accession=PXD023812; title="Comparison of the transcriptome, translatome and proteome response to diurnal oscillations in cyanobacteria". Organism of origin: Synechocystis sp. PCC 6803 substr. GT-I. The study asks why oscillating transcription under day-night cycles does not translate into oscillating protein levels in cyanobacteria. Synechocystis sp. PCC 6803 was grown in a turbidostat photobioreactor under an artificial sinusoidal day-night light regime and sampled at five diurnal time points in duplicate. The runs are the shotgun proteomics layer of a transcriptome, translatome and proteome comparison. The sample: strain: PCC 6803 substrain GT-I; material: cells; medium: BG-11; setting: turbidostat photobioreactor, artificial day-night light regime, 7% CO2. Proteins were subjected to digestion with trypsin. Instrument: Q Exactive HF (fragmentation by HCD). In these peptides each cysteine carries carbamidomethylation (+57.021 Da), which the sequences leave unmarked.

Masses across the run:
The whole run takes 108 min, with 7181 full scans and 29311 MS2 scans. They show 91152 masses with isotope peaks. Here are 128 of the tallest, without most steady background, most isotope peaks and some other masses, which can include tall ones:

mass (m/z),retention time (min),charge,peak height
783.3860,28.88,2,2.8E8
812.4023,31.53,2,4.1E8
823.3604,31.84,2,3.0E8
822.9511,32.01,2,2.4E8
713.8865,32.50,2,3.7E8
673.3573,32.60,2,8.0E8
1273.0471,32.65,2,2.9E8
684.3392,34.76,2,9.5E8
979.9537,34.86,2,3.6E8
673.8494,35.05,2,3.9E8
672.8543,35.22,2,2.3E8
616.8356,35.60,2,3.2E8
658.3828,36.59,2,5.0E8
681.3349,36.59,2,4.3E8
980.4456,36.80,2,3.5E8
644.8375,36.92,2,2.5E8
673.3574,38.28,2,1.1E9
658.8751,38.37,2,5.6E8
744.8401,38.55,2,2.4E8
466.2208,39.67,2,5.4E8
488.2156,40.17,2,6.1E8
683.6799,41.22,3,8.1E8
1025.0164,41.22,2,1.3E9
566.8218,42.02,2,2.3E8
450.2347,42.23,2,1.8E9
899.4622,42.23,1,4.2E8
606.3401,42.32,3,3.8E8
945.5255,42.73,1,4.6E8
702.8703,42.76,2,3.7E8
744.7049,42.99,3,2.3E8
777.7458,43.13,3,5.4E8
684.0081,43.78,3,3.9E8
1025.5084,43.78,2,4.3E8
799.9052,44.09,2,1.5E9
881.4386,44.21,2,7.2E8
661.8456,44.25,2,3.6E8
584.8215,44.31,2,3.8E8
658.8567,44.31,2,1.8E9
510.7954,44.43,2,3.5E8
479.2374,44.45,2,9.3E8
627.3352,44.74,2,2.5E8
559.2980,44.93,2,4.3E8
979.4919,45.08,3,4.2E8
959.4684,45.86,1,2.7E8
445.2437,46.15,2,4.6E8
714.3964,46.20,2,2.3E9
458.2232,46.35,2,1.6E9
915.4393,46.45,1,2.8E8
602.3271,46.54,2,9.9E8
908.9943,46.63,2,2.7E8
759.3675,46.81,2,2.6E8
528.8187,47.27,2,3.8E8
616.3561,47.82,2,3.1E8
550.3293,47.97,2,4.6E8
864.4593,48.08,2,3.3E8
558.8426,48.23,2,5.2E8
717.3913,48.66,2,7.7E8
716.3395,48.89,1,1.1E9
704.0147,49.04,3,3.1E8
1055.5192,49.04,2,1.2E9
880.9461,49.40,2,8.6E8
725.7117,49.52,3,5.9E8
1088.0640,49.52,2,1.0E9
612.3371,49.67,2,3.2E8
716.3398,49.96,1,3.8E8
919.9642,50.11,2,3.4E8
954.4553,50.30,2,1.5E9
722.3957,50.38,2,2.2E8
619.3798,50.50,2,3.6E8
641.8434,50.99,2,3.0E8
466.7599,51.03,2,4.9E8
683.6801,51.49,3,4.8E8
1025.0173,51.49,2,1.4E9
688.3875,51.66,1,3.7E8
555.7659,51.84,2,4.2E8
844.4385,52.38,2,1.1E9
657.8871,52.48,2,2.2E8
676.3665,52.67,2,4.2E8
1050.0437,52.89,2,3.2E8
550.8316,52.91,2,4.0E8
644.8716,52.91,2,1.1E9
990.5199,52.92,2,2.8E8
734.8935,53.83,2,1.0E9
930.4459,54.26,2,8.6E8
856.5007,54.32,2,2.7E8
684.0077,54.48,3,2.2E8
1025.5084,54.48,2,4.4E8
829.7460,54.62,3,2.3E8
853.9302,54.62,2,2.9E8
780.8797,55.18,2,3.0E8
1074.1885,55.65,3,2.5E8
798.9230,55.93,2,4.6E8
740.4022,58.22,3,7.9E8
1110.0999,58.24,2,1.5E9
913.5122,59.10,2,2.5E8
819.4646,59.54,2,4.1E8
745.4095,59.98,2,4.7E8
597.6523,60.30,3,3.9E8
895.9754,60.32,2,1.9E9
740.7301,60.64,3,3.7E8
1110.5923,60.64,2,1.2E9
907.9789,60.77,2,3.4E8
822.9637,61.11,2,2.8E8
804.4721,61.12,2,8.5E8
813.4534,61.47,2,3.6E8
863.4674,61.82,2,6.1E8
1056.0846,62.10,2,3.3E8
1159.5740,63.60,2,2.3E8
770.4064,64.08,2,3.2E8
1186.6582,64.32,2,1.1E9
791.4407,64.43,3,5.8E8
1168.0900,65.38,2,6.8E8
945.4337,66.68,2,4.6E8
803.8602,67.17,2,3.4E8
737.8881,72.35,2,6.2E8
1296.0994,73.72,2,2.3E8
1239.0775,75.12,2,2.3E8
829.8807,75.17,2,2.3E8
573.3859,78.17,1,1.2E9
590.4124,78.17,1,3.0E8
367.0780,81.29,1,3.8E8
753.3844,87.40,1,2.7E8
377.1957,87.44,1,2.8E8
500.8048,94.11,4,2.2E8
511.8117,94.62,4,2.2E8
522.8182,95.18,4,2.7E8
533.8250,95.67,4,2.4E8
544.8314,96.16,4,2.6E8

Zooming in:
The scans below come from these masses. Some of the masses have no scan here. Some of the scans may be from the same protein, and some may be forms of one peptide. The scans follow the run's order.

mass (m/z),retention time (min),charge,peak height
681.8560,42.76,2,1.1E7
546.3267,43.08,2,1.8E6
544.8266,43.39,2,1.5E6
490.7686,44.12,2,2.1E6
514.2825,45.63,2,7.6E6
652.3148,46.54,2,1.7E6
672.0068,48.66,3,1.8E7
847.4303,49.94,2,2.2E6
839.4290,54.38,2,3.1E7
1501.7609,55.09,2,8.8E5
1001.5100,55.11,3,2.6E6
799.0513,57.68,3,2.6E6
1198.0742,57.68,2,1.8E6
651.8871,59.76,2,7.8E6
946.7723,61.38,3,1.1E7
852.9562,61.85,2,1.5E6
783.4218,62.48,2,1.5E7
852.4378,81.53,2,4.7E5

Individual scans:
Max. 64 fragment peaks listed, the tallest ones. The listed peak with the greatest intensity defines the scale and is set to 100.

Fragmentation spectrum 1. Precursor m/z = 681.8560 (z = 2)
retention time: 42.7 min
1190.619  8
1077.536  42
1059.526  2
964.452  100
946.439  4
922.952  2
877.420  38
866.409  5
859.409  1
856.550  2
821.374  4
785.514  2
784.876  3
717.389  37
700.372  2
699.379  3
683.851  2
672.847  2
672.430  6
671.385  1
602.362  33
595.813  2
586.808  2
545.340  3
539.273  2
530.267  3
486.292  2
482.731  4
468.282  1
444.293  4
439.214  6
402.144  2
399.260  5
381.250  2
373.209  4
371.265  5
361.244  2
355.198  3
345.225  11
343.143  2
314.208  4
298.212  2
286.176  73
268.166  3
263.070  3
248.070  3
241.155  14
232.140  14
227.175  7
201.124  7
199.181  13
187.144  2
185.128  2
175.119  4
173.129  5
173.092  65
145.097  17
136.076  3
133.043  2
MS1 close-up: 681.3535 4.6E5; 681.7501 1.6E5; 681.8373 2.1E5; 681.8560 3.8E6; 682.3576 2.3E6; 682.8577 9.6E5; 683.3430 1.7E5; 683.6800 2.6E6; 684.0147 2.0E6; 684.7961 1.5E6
Fragment ions:
133.043,imm. C(cam)
145.097,a2
173.092,b2
173.129,int(LS-28)
175.119,y1
185.128,int(AL)
199.181,int(LL-28)
201.124,int(LS)
227.175,int(LL)
232.140,y2
248.070,int(SC)
268.166,b3-18
286.176,b3
298.212,int(ALL)
314.208,int(LLS)
345.225,y3
371.265,a4
381.250,b4-18
399.260,b4
439.214,y8(2+)
444.293,y4
468.282,b5-18
482.731,y9(2+)
486.292,b5
530.267,y10-18(2+)
539.273,y10(2+)
545.340,y5
586.808,y11-18(2+)
595.813,y11(2+)
602.362,y6
672.847,precursor-18(2+)
699.379,y7-18
717.389,y7
859.409,y8-18
877.420,y8
946.439,y9-18
964.452,y9
1059.526,y10-18
1077.536,y10
1190.619,y11
Interpretation: TALLSCN[+0.9840]GTVLGR - firm, 99%

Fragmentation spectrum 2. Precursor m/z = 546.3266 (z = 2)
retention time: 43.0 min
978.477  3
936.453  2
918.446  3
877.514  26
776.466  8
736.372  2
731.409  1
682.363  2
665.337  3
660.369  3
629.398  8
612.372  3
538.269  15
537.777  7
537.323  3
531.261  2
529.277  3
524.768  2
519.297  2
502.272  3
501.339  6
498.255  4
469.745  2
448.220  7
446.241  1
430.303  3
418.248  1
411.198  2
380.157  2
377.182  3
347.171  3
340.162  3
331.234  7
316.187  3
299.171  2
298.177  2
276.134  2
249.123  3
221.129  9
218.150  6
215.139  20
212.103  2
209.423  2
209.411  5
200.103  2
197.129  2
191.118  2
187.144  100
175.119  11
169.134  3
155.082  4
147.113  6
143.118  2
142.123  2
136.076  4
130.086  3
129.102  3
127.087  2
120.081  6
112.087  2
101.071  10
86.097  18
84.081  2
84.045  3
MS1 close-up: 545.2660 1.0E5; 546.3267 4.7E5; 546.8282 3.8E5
Fragment ions:
84.045,imm. Q-17
84.081,imm. K-17
86.097,imm. L/I
101.071,imm. Q
120.081,imm. F
129.102,y1-18
130.086,y1-17
147.113,y1
187.144,a2
197.129,b2-18
200.103,int(QA)
215.139,b2
218.150,y2
221.129,int(TF-28)
249.123,int(TF)
276.134,int(FQ)
298.177,b3-18
299.171,int(QAV)
316.187,b3
331.234,y3
347.171,int(FQA)
377.182,int(TFQ)
430.303,y4
446.241,int(FQAV)
448.220,int(TFQA)
501.339,y5
537.323,precursor-18(2+)
612.372,y6-17
629.398,y6
776.466,y7
877.514,y8
Interpretation: TITFQAVIAK - firm, 99%

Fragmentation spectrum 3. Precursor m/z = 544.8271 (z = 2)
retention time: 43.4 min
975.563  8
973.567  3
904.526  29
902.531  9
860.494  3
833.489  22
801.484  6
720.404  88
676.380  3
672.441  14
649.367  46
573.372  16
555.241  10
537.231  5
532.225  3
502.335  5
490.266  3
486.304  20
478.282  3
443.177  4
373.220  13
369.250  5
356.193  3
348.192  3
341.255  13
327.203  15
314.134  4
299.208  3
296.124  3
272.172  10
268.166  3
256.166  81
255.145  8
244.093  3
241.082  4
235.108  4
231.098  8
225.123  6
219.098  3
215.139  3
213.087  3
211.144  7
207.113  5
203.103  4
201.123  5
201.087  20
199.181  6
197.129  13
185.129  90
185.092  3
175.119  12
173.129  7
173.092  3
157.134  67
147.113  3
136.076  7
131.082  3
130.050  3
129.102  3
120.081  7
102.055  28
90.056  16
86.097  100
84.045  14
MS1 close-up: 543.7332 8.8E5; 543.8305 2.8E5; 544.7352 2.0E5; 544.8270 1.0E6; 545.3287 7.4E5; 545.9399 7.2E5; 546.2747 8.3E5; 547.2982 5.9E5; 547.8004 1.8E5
Fragment ions:
86.097,imm. L/I
136.076,imm. Y
157.134,a2
175.119,y1
185.129,b2
197.129,int(IT-18)
207.113,int(AY-28)
215.139,int(IT)
235.108,int(AY)
255.145,y2-17
256.166,b3
272.172,y2
327.203,int(AAIA)
341.255,a4
348.192,int(IAY)
356.193,y3-17
369.250,b4
373.220,y3
486.304,y4
649.367,y5
720.404,y6
833.489,y7
904.526,y8
975.563,y9
Interpretation: LAAIAYITPR - firm, 99%

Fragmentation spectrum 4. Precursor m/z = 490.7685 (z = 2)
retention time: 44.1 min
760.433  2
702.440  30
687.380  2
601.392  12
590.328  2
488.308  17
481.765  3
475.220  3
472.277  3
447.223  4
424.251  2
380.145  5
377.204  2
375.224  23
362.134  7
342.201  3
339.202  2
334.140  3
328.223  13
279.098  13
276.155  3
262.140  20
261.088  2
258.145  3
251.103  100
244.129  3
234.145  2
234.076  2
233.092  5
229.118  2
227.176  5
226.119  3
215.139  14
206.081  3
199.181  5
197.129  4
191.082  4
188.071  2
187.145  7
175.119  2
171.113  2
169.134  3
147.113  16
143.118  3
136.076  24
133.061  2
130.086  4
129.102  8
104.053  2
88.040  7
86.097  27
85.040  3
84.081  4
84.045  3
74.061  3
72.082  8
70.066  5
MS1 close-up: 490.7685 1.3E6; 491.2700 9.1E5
Fragment ions:
74.061,imm. T
84.081,imm. K-17
86.097,imm. L/I
88.040,a1
129.102,y1-18
130.086,y1-17
136.076,imm. Y
147.113,y1
187.145,int(TL-28)
197.129,int(TL-18)
199.181,int(LI-28)
215.139,int(TL)
227.176,int(LI)
229.118,int(ID)
244.129,y2-18
251.103,a2
261.088,b2-18
262.140,y2
279.098,b2
328.223,int(TLI)
342.201,int(IID)
362.134,b3-18
375.224,y3
380.145,b3
424.251,y7-18(2+)
475.220,b4-18
481.765,precursor-18(2+)
488.308,y4
601.392,y5
702.440,y6
Interpretation: DYTLIIDK - firm, 99%

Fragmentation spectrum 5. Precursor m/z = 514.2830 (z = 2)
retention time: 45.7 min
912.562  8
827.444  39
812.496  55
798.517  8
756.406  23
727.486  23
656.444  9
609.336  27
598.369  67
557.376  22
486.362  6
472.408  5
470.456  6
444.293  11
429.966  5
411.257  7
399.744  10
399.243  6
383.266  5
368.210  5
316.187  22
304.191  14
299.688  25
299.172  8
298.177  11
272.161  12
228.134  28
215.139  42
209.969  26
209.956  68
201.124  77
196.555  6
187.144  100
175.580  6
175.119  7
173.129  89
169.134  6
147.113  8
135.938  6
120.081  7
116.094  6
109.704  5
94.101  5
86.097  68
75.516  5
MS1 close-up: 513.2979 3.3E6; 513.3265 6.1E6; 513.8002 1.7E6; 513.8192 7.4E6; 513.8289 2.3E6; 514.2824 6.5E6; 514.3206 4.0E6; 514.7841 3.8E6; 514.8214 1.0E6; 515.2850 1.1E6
Fragment ions:
86.097,imm. L/I
120.081,imm. F
173.129,a2
175.119,y1
201.124,b2
272.161,b3
609.336,y5
756.406,y6
827.444,y7
Interpretation: SLAFSLAYR - firm, 98%

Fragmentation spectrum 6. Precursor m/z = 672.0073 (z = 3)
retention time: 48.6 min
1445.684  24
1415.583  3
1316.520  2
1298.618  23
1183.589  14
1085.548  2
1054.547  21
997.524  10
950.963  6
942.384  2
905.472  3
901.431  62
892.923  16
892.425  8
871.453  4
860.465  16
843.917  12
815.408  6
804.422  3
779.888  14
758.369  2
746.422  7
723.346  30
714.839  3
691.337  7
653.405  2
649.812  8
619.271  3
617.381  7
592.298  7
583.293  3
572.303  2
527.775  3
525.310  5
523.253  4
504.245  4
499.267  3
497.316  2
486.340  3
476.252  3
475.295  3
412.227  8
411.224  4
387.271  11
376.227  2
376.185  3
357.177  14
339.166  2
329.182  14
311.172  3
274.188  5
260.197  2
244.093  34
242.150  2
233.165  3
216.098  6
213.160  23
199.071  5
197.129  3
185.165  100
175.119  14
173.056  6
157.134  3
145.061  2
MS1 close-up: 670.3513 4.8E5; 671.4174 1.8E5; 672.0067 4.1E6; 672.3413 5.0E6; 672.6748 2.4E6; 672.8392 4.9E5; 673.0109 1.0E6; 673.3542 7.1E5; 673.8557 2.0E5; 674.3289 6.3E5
Fragment ions: no assignments
Interpretation: unknown

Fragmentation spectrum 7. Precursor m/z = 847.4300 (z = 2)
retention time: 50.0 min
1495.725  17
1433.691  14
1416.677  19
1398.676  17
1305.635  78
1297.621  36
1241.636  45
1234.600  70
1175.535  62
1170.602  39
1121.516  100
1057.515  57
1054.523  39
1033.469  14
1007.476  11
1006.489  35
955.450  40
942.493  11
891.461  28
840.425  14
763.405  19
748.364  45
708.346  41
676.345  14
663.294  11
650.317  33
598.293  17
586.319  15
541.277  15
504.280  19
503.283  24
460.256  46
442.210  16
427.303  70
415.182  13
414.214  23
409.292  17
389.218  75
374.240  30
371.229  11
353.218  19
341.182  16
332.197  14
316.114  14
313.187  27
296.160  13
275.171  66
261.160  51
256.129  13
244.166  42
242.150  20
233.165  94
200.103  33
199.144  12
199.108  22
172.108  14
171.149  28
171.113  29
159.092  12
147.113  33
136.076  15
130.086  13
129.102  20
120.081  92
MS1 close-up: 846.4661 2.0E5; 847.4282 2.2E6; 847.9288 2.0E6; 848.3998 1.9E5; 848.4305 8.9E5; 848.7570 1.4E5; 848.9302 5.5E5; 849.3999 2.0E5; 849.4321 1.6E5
Fragment ions:
120.081,imm. F
129.102,y1-18
130.086,y1-17
147.113,y1
172.108,int(QA-28)
200.103,int(QA)
233.165,a2
242.150,int(LQ)
261.160,b2
275.171,y3
313.187,int(LQA)
374.240,y4
389.218,b3
415.182,int(ALDD)
460.256,b4
503.283,y5
586.319,y6-64
650.317,y6
708.346,y13-18(2+)
763.405,y7
891.461,y8
942.493,y9-64
1006.489,y9
1057.515,y10-64
1121.516,y10
1170.602,y11-64
1234.600,y11
1241.636,y12-64
1305.635,y12
1416.677,y13-17
1433.691,y13
Interpretation: FLQALDDQLM[+15.9949]EVGAK - firm, 99%

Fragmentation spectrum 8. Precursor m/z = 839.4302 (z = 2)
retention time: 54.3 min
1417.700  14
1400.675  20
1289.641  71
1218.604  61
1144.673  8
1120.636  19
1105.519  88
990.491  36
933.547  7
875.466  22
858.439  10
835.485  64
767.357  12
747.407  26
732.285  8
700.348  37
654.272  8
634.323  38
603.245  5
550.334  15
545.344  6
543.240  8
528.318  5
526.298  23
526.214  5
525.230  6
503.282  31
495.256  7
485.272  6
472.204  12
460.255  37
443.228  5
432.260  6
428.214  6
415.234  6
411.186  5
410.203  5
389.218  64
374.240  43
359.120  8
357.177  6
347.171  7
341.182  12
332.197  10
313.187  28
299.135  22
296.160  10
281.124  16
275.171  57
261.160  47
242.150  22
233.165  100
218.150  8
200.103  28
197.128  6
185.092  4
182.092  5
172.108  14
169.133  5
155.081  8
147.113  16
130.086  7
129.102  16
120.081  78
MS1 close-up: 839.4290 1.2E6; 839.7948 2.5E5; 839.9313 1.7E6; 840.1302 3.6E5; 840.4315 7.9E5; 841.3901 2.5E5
Against scan 7, the neutral mass is about 16.00 Da lighter. The peaks in common include that scan's b2, b3, b4, y1, y3, y4 and y5. Moved by the same mass: that scan's y6 to 634.323, y7 to 747.407, y8 to 875.466, y9 to 990.491, y10 to 1105.519.
Fragment ions:
120.081,imm. F
129.102,y1-18
130.086,y1-17
147.113,y1
172.108,int(QA-28)
200.103,int(QA)
218.150,y2
233.165,a2
242.150,int(LQ)
261.160,b2
275.171,y3
313.187,int(LQA)
357.177,int(DQL)
359.120,int(DDQ)
374.240,y4
389.218,b3
428.214,int(QALD)
432.260,a4
443.228,b4-17
460.255,b4
472.204,int(LDDQ)
485.272,y5-18
503.282,y5
634.323,y6
700.348,y13-18(2+)
747.407,y7
858.439,y8-17
875.466,y8
990.491,y9
1105.519,y10
1218.604,y11
1289.641,y12
1400.675,y13-17
1417.700,y13
Interpretation: FLQALDDQLMEVGAK - firm, 99%

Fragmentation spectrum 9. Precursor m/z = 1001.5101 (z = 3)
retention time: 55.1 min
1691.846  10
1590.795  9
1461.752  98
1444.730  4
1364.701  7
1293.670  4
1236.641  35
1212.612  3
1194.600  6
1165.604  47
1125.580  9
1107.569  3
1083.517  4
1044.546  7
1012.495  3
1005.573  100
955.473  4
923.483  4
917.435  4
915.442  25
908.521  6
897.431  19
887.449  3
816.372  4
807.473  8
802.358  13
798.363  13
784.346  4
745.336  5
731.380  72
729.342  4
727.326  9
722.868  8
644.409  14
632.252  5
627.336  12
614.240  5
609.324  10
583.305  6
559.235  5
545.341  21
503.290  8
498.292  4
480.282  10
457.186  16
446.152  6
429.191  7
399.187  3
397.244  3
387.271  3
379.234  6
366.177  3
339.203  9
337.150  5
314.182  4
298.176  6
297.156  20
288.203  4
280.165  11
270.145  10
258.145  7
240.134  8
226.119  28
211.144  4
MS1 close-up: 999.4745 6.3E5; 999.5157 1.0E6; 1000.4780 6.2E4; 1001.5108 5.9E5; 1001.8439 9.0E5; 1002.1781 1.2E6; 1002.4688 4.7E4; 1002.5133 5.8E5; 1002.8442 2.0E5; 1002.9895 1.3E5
Fragment ions:
211.144,int(LP)
226.119,int(PQ)
240.134,b3-18
258.145,b3
280.165,int(PIS-18)
288.203,y2
297.156,int(PQA)
298.176,int(PIS)
339.203,b4-18
387.271,y3
397.244,int(PISV)
446.152,int(SDQD)
457.186,int(PQAC)
498.292,int(PISVT)
503.290,y9(2+)
545.341,y5
583.305,y10(2+)
627.336,int(PISVTE)
644.409,y6
722.868,y13-17(2+)
731.380,y13(2+)
784.346,b8-18
802.358,b8
807.473,y7
887.449,y16-17(2+)
897.431,b9-18
908.521,y8
915.442,b9
1005.573,y9
1012.495,b10
1044.546,y19(2+)
1107.569,b11-18
1125.580,b11
1165.604,y10
1194.600,b12-18
1212.612,b12
1236.641,y11
1293.670,b13-18
1364.701,y12
1444.730,y13-17
1461.752,y13
1590.795,y14
1691.846,y15
Interpretation: AVSVSDQDLPISVTEPQACPTYVGTVIR - firm, 99%

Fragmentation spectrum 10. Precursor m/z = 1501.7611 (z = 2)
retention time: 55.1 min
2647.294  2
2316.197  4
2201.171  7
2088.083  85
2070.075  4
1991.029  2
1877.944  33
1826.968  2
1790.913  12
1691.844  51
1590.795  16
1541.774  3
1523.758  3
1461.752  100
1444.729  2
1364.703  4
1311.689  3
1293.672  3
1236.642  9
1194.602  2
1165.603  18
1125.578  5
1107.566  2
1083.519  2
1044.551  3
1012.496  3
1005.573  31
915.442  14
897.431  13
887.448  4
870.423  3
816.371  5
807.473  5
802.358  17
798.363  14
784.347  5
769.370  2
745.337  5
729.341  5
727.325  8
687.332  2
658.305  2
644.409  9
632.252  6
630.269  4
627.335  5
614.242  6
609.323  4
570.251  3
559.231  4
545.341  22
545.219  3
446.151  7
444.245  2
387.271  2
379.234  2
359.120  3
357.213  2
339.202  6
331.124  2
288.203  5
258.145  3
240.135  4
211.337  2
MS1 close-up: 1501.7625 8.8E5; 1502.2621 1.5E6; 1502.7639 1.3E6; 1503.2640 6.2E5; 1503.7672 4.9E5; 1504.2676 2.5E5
The same neutral mass as scan 9, at another charge and at about the same time. Shared peaks include that scan's y9, y10, y11, y12, y13, y14, y15 and y19(2+).
Fragment ions:
240.135,b3-18
258.145,b3
288.203,y2
331.124,int(SDQ)
339.202,b4-18
357.213,b4
359.120,int(DQD)
387.271,y3
444.245,b5
446.151,int(SDQD)
545.341,y5
627.335,int(PISVTE)
644.409,y6
687.332,b7
784.347,b8-18
802.358,b8
807.473,y7
887.448,y16-17(2+)
897.431,b9-18
915.442,b9
1005.573,y9
1012.496,b10
1044.551,y19(2+)
1107.566,b11-18
1125.578,b11
1165.603,y10
1194.602,b12-18
1236.642,y11
1293.672,b13-18
1311.689,b13
1364.703,y12
1444.729,y13-17
1461.752,y13
1523.758,b15-18
1541.774,b15
1590.795,y14
1691.844,y15
1790.913,y16
1877.944,y17
1991.029,y18
2070.075,y19-18
2088.083,y19
2201.171,y20
2316.197,y21
Interpretation: AVSVSDQDLPISVTEPQACPTYVGTVIR - firm, 99%

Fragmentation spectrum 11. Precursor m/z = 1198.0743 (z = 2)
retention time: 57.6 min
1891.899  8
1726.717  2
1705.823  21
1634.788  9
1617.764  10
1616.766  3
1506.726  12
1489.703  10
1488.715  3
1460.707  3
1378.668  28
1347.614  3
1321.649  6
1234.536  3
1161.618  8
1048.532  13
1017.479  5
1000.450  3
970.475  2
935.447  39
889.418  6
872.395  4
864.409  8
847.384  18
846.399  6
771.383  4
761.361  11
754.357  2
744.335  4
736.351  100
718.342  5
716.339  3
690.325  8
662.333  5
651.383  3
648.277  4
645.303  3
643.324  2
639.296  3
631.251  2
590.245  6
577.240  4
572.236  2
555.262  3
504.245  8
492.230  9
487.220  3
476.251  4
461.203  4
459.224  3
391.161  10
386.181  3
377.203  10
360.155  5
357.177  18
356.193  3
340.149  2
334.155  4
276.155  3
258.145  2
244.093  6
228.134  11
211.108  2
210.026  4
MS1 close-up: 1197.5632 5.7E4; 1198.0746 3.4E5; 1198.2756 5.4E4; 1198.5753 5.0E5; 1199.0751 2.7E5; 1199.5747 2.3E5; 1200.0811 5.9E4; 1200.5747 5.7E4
Fragment ions:
211.108,b2-17
228.134,b2
244.093,int(NE)
258.145,y2-18
276.155,y2
334.155,int(FW)
340.149,b3-17
357.177,b3
360.155,int(PFD)
377.203,y3
386.181,int(WAQ)
391.161,int(NEF)
461.203,int(PFDT)
476.251,a4
487.220,b4-17
492.230,y4
504.245,b4
577.240,int(NEFW)
590.245,int(PFDTE)
639.296,y5
662.333,a5
690.325,b5
718.342,y6-18
736.351,y6
744.335,b6-17
761.361,b6
846.399,y7-18
847.384,y7-17
864.409,y7
872.395,b7-17
889.418,b7
935.447,y8
1000.450,b8-17
1017.479,b8
1048.532,y9
1161.618,y10
1234.536,b10
1321.649,y11
1347.614,b11
1378.668,y12
1460.707,b12
1488.715,y13-18
1489.703,y13-17
1506.726,y13
1616.766,y14-18
1617.764,y14-17
1634.788,y14
1705.823,y15
1891.899,y16
Interpretation: LNEFWAQQGCLIAQPFDTEK - firm, 99%

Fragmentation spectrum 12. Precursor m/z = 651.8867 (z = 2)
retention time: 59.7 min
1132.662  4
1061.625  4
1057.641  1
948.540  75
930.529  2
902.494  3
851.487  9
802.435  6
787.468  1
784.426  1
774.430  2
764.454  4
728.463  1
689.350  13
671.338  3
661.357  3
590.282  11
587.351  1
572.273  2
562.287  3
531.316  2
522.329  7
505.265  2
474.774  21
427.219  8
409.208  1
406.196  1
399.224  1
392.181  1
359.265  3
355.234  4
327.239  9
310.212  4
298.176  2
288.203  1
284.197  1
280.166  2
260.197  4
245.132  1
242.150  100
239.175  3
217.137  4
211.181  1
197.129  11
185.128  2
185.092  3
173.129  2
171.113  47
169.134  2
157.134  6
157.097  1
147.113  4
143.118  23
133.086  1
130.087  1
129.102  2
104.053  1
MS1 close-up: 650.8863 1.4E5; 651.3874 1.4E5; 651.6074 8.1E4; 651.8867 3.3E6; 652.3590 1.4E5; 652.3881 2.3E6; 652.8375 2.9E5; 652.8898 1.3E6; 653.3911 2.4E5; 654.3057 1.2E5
Fragment ions:
129.102,y1-18
130.087,y1-17
143.118,a2
147.113,y1
157.097,int(PS-28)
157.134,int(LA-28)
171.113,b2
185.092,int(PS)
185.128,int(LA)
242.150,b3
260.197,y2
280.166,int(LPS-18)
298.176,int(LPS)
327.239,a4
355.234,b4
359.265,y3
392.181,int(EYV)
406.196,int(LEY)
427.219,int(PSLE)
474.774,y8(2+)
505.265,int(LEYV)
522.329,y4
531.316,y9(2+)
590.282,int(PSLEY)
689.350,int(PSLEYV)
764.454,y6
851.487,y7
930.529,y8-18
948.540,y8
1061.625,y9
1132.662,y10
Interpretation: GLALPSLEYVLK - firm, 99%

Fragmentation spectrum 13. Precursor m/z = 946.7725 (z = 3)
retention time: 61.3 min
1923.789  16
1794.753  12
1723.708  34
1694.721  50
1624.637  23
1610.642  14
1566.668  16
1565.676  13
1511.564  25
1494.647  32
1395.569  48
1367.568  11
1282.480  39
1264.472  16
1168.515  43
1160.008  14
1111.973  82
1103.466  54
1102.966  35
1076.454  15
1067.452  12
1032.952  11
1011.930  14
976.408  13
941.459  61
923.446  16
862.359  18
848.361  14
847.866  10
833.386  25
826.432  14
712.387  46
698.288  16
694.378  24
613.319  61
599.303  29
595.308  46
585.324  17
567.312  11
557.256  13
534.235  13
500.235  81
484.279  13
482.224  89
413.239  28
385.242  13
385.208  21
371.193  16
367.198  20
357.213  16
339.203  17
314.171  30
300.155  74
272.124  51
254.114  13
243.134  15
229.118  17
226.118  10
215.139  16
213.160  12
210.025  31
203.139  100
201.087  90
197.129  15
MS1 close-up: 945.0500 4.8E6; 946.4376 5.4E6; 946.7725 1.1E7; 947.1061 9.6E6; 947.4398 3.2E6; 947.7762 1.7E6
Fragment ions: no assignments
Interpretation: unassigned

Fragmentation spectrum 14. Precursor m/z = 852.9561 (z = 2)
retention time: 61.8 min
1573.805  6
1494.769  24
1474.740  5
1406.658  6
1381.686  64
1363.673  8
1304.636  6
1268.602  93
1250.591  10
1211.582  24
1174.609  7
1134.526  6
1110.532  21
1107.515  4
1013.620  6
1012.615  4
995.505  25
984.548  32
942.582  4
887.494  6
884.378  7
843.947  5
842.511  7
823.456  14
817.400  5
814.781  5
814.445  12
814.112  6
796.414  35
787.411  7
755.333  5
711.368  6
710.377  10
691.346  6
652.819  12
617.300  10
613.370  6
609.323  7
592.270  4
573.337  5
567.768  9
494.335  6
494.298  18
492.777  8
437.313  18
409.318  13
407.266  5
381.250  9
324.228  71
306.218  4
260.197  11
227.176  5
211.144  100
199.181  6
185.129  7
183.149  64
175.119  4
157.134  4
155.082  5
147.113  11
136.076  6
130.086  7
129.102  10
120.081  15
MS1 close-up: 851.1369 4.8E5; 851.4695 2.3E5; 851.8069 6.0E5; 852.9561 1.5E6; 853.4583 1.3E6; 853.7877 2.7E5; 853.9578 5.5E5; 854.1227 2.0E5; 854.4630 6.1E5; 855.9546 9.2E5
Fragment ions:
120.081,imm. F
129.102,y1-18
130.086,y1-17
147.113,y1
183.149,a2
199.181,int(IL-28)
211.144,b2
227.176,int(IL)
260.197,y2
306.218,b3-18
324.228,b3
381.250,int(PILG)
407.266,y3
409.318,a4
437.313,b4
494.298,y4
494.335,b5
609.323,y5
691.346,y13(2+)
710.377,y6
787.411,y15-18(2+)
796.414,y15(2+)
823.456,y7
843.947,precursor-18(2+)
995.505,y9
1110.532,y10
1211.582,y11
1250.591,y12-18
1268.602,y12
1363.673,y13-18
1381.686,y13
1494.769,y14
1573.805,y15-18
Interpretation: LPILGTDGDLTDSFLK - firm, 99%

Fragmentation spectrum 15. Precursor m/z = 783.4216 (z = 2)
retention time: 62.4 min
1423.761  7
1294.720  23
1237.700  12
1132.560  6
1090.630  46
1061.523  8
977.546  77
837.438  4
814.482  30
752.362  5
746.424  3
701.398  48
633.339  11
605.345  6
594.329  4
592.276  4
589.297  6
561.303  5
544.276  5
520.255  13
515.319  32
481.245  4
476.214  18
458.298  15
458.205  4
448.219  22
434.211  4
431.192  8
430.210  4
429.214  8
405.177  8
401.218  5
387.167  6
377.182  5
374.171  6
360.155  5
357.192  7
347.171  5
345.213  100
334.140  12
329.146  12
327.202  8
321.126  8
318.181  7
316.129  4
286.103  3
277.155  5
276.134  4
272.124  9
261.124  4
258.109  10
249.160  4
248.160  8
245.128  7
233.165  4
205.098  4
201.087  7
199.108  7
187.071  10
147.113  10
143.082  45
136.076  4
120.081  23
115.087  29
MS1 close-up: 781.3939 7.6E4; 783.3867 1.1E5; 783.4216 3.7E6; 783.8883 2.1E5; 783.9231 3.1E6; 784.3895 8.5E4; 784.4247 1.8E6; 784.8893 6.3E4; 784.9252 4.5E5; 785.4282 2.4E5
Fragment ions:
115.087,a2
120.081,imm. F
136.076,imm. Y
143.082,b2
147.113,y1
187.071,int(EG)
199.108,int(PT)
201.087,int(AE)
205.098,int(GF)
248.160,y2
249.160,int(IY-28)
258.109,int(AEG)
272.124,b3
277.155,int(IY)
316.129,int(EGF-18)
318.181,int(GFI)
327.202,y3-18
329.146,b4
334.140,int(EGF)
345.213,y3
357.192,int(IWG)
405.177,int(AEGF)
448.219,a5
458.205,b5-18
458.298,y4
476.214,b5
481.245,int(GFIY)
515.319,y5
520.255,int(YIWG)
561.303,a6
589.297,b6
701.398,y6
752.362,b7
814.482,y7
977.546,y8
1090.630,y9
1237.700,y10
1294.720,y11
1423.761,y12
Interpretation: AAEGFIYIWGLPTK - firm, 99%

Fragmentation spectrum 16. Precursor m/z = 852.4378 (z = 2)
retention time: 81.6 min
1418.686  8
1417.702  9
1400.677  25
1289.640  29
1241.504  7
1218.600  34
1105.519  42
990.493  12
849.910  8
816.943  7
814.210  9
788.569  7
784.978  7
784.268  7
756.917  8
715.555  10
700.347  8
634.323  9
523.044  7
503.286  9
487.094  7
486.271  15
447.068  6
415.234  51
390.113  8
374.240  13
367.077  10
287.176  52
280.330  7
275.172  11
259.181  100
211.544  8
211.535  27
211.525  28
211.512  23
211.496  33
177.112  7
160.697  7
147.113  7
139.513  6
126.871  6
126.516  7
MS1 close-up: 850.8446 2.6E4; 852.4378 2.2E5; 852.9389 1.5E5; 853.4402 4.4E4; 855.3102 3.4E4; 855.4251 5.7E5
Relative to scan 8, this peptide measures about 26.02 Da heavier. Shared peaks include scan 8's y4, y5, y6, y9, y10, y11, y12 and y13. Moved by the same mass: scan 8's b2 to 287.176, b3 to 415.234, b4 to 486.271.
Fragment ions:
147.113,y1
259.181,a2
275.172,y3
287.176,b2
374.240,y4
415.234,b3
486.271,b4
503.286,y5
634.323,y6
700.347,y13-18(2+)
990.493,y9
1105.519,y10
1218.600,y11
1289.640,y12
1400.677,y13-17
1417.702,y13
Interpretation: [+26.0157]-FLQALDDQLMEVGAK - good, 85%

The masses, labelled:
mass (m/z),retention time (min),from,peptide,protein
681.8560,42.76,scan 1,TALLSCN[+0.9840]GTVLGR,pheT
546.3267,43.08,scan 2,TITFQAVIAK,glyQ
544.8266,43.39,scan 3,LAAIAYITPR,Ssr3341 protein (P74112)
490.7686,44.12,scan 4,DYTLIIDK,Slr1338 protein (P74074)
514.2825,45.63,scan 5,SLAFSLAYR,pheT
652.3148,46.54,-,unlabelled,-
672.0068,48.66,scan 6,unlabelled,-
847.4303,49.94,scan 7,FLQALDDQLM[+15.9949]EVGAK,Slr1338 protein (P74074)
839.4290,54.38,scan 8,FLQALDDQLMEVGAK,Slr1338 protein (P74074)
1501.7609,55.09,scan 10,AVSVSDQDLPISVTEPQACPTYVGTVIR,pheT
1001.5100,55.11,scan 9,AVSVSDQDLPISVTEPQACPTYVGTVIR,pheT
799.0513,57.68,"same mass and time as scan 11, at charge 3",LNEFWAQQGCLIAQPFDTEK,glyQ
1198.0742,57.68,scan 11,LNEFWAQQGCLIAQPFDTEK,glyQ
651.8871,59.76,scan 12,GLALPSLEYVLK,glyQ
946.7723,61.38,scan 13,unlabelled,-
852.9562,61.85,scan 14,LPILGTDGDLTDSFLK,Slr1073 protein (P72909)
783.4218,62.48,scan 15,AAEGFIYIWGLPTK,argG
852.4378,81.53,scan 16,[+26.0157]-FLQALDDQLMEVGAK,Slr1338 protein (P74074)

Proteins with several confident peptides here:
- Scans 1, 5, 9 and 10: 3 peptides of Phenylalanine--tRNA ligase beta subunit (pheT, P74296). These scans cover residues 196-223, 658-670 and 770-778 of its 810 residues.
- Scans 2, 11 and 12: 3 peptides of Glycine--tRNA ligase alpha subunit (glyQ, Q55716). These scans cover residues 2-31 and 229-240 of its 299 residues.
- Scans 4, 7, 8 and 16: 2 peptides of Slr1338 protein (slr1338, P74074). These scans cover residues 6-13 and 159-173 of its 200 residues.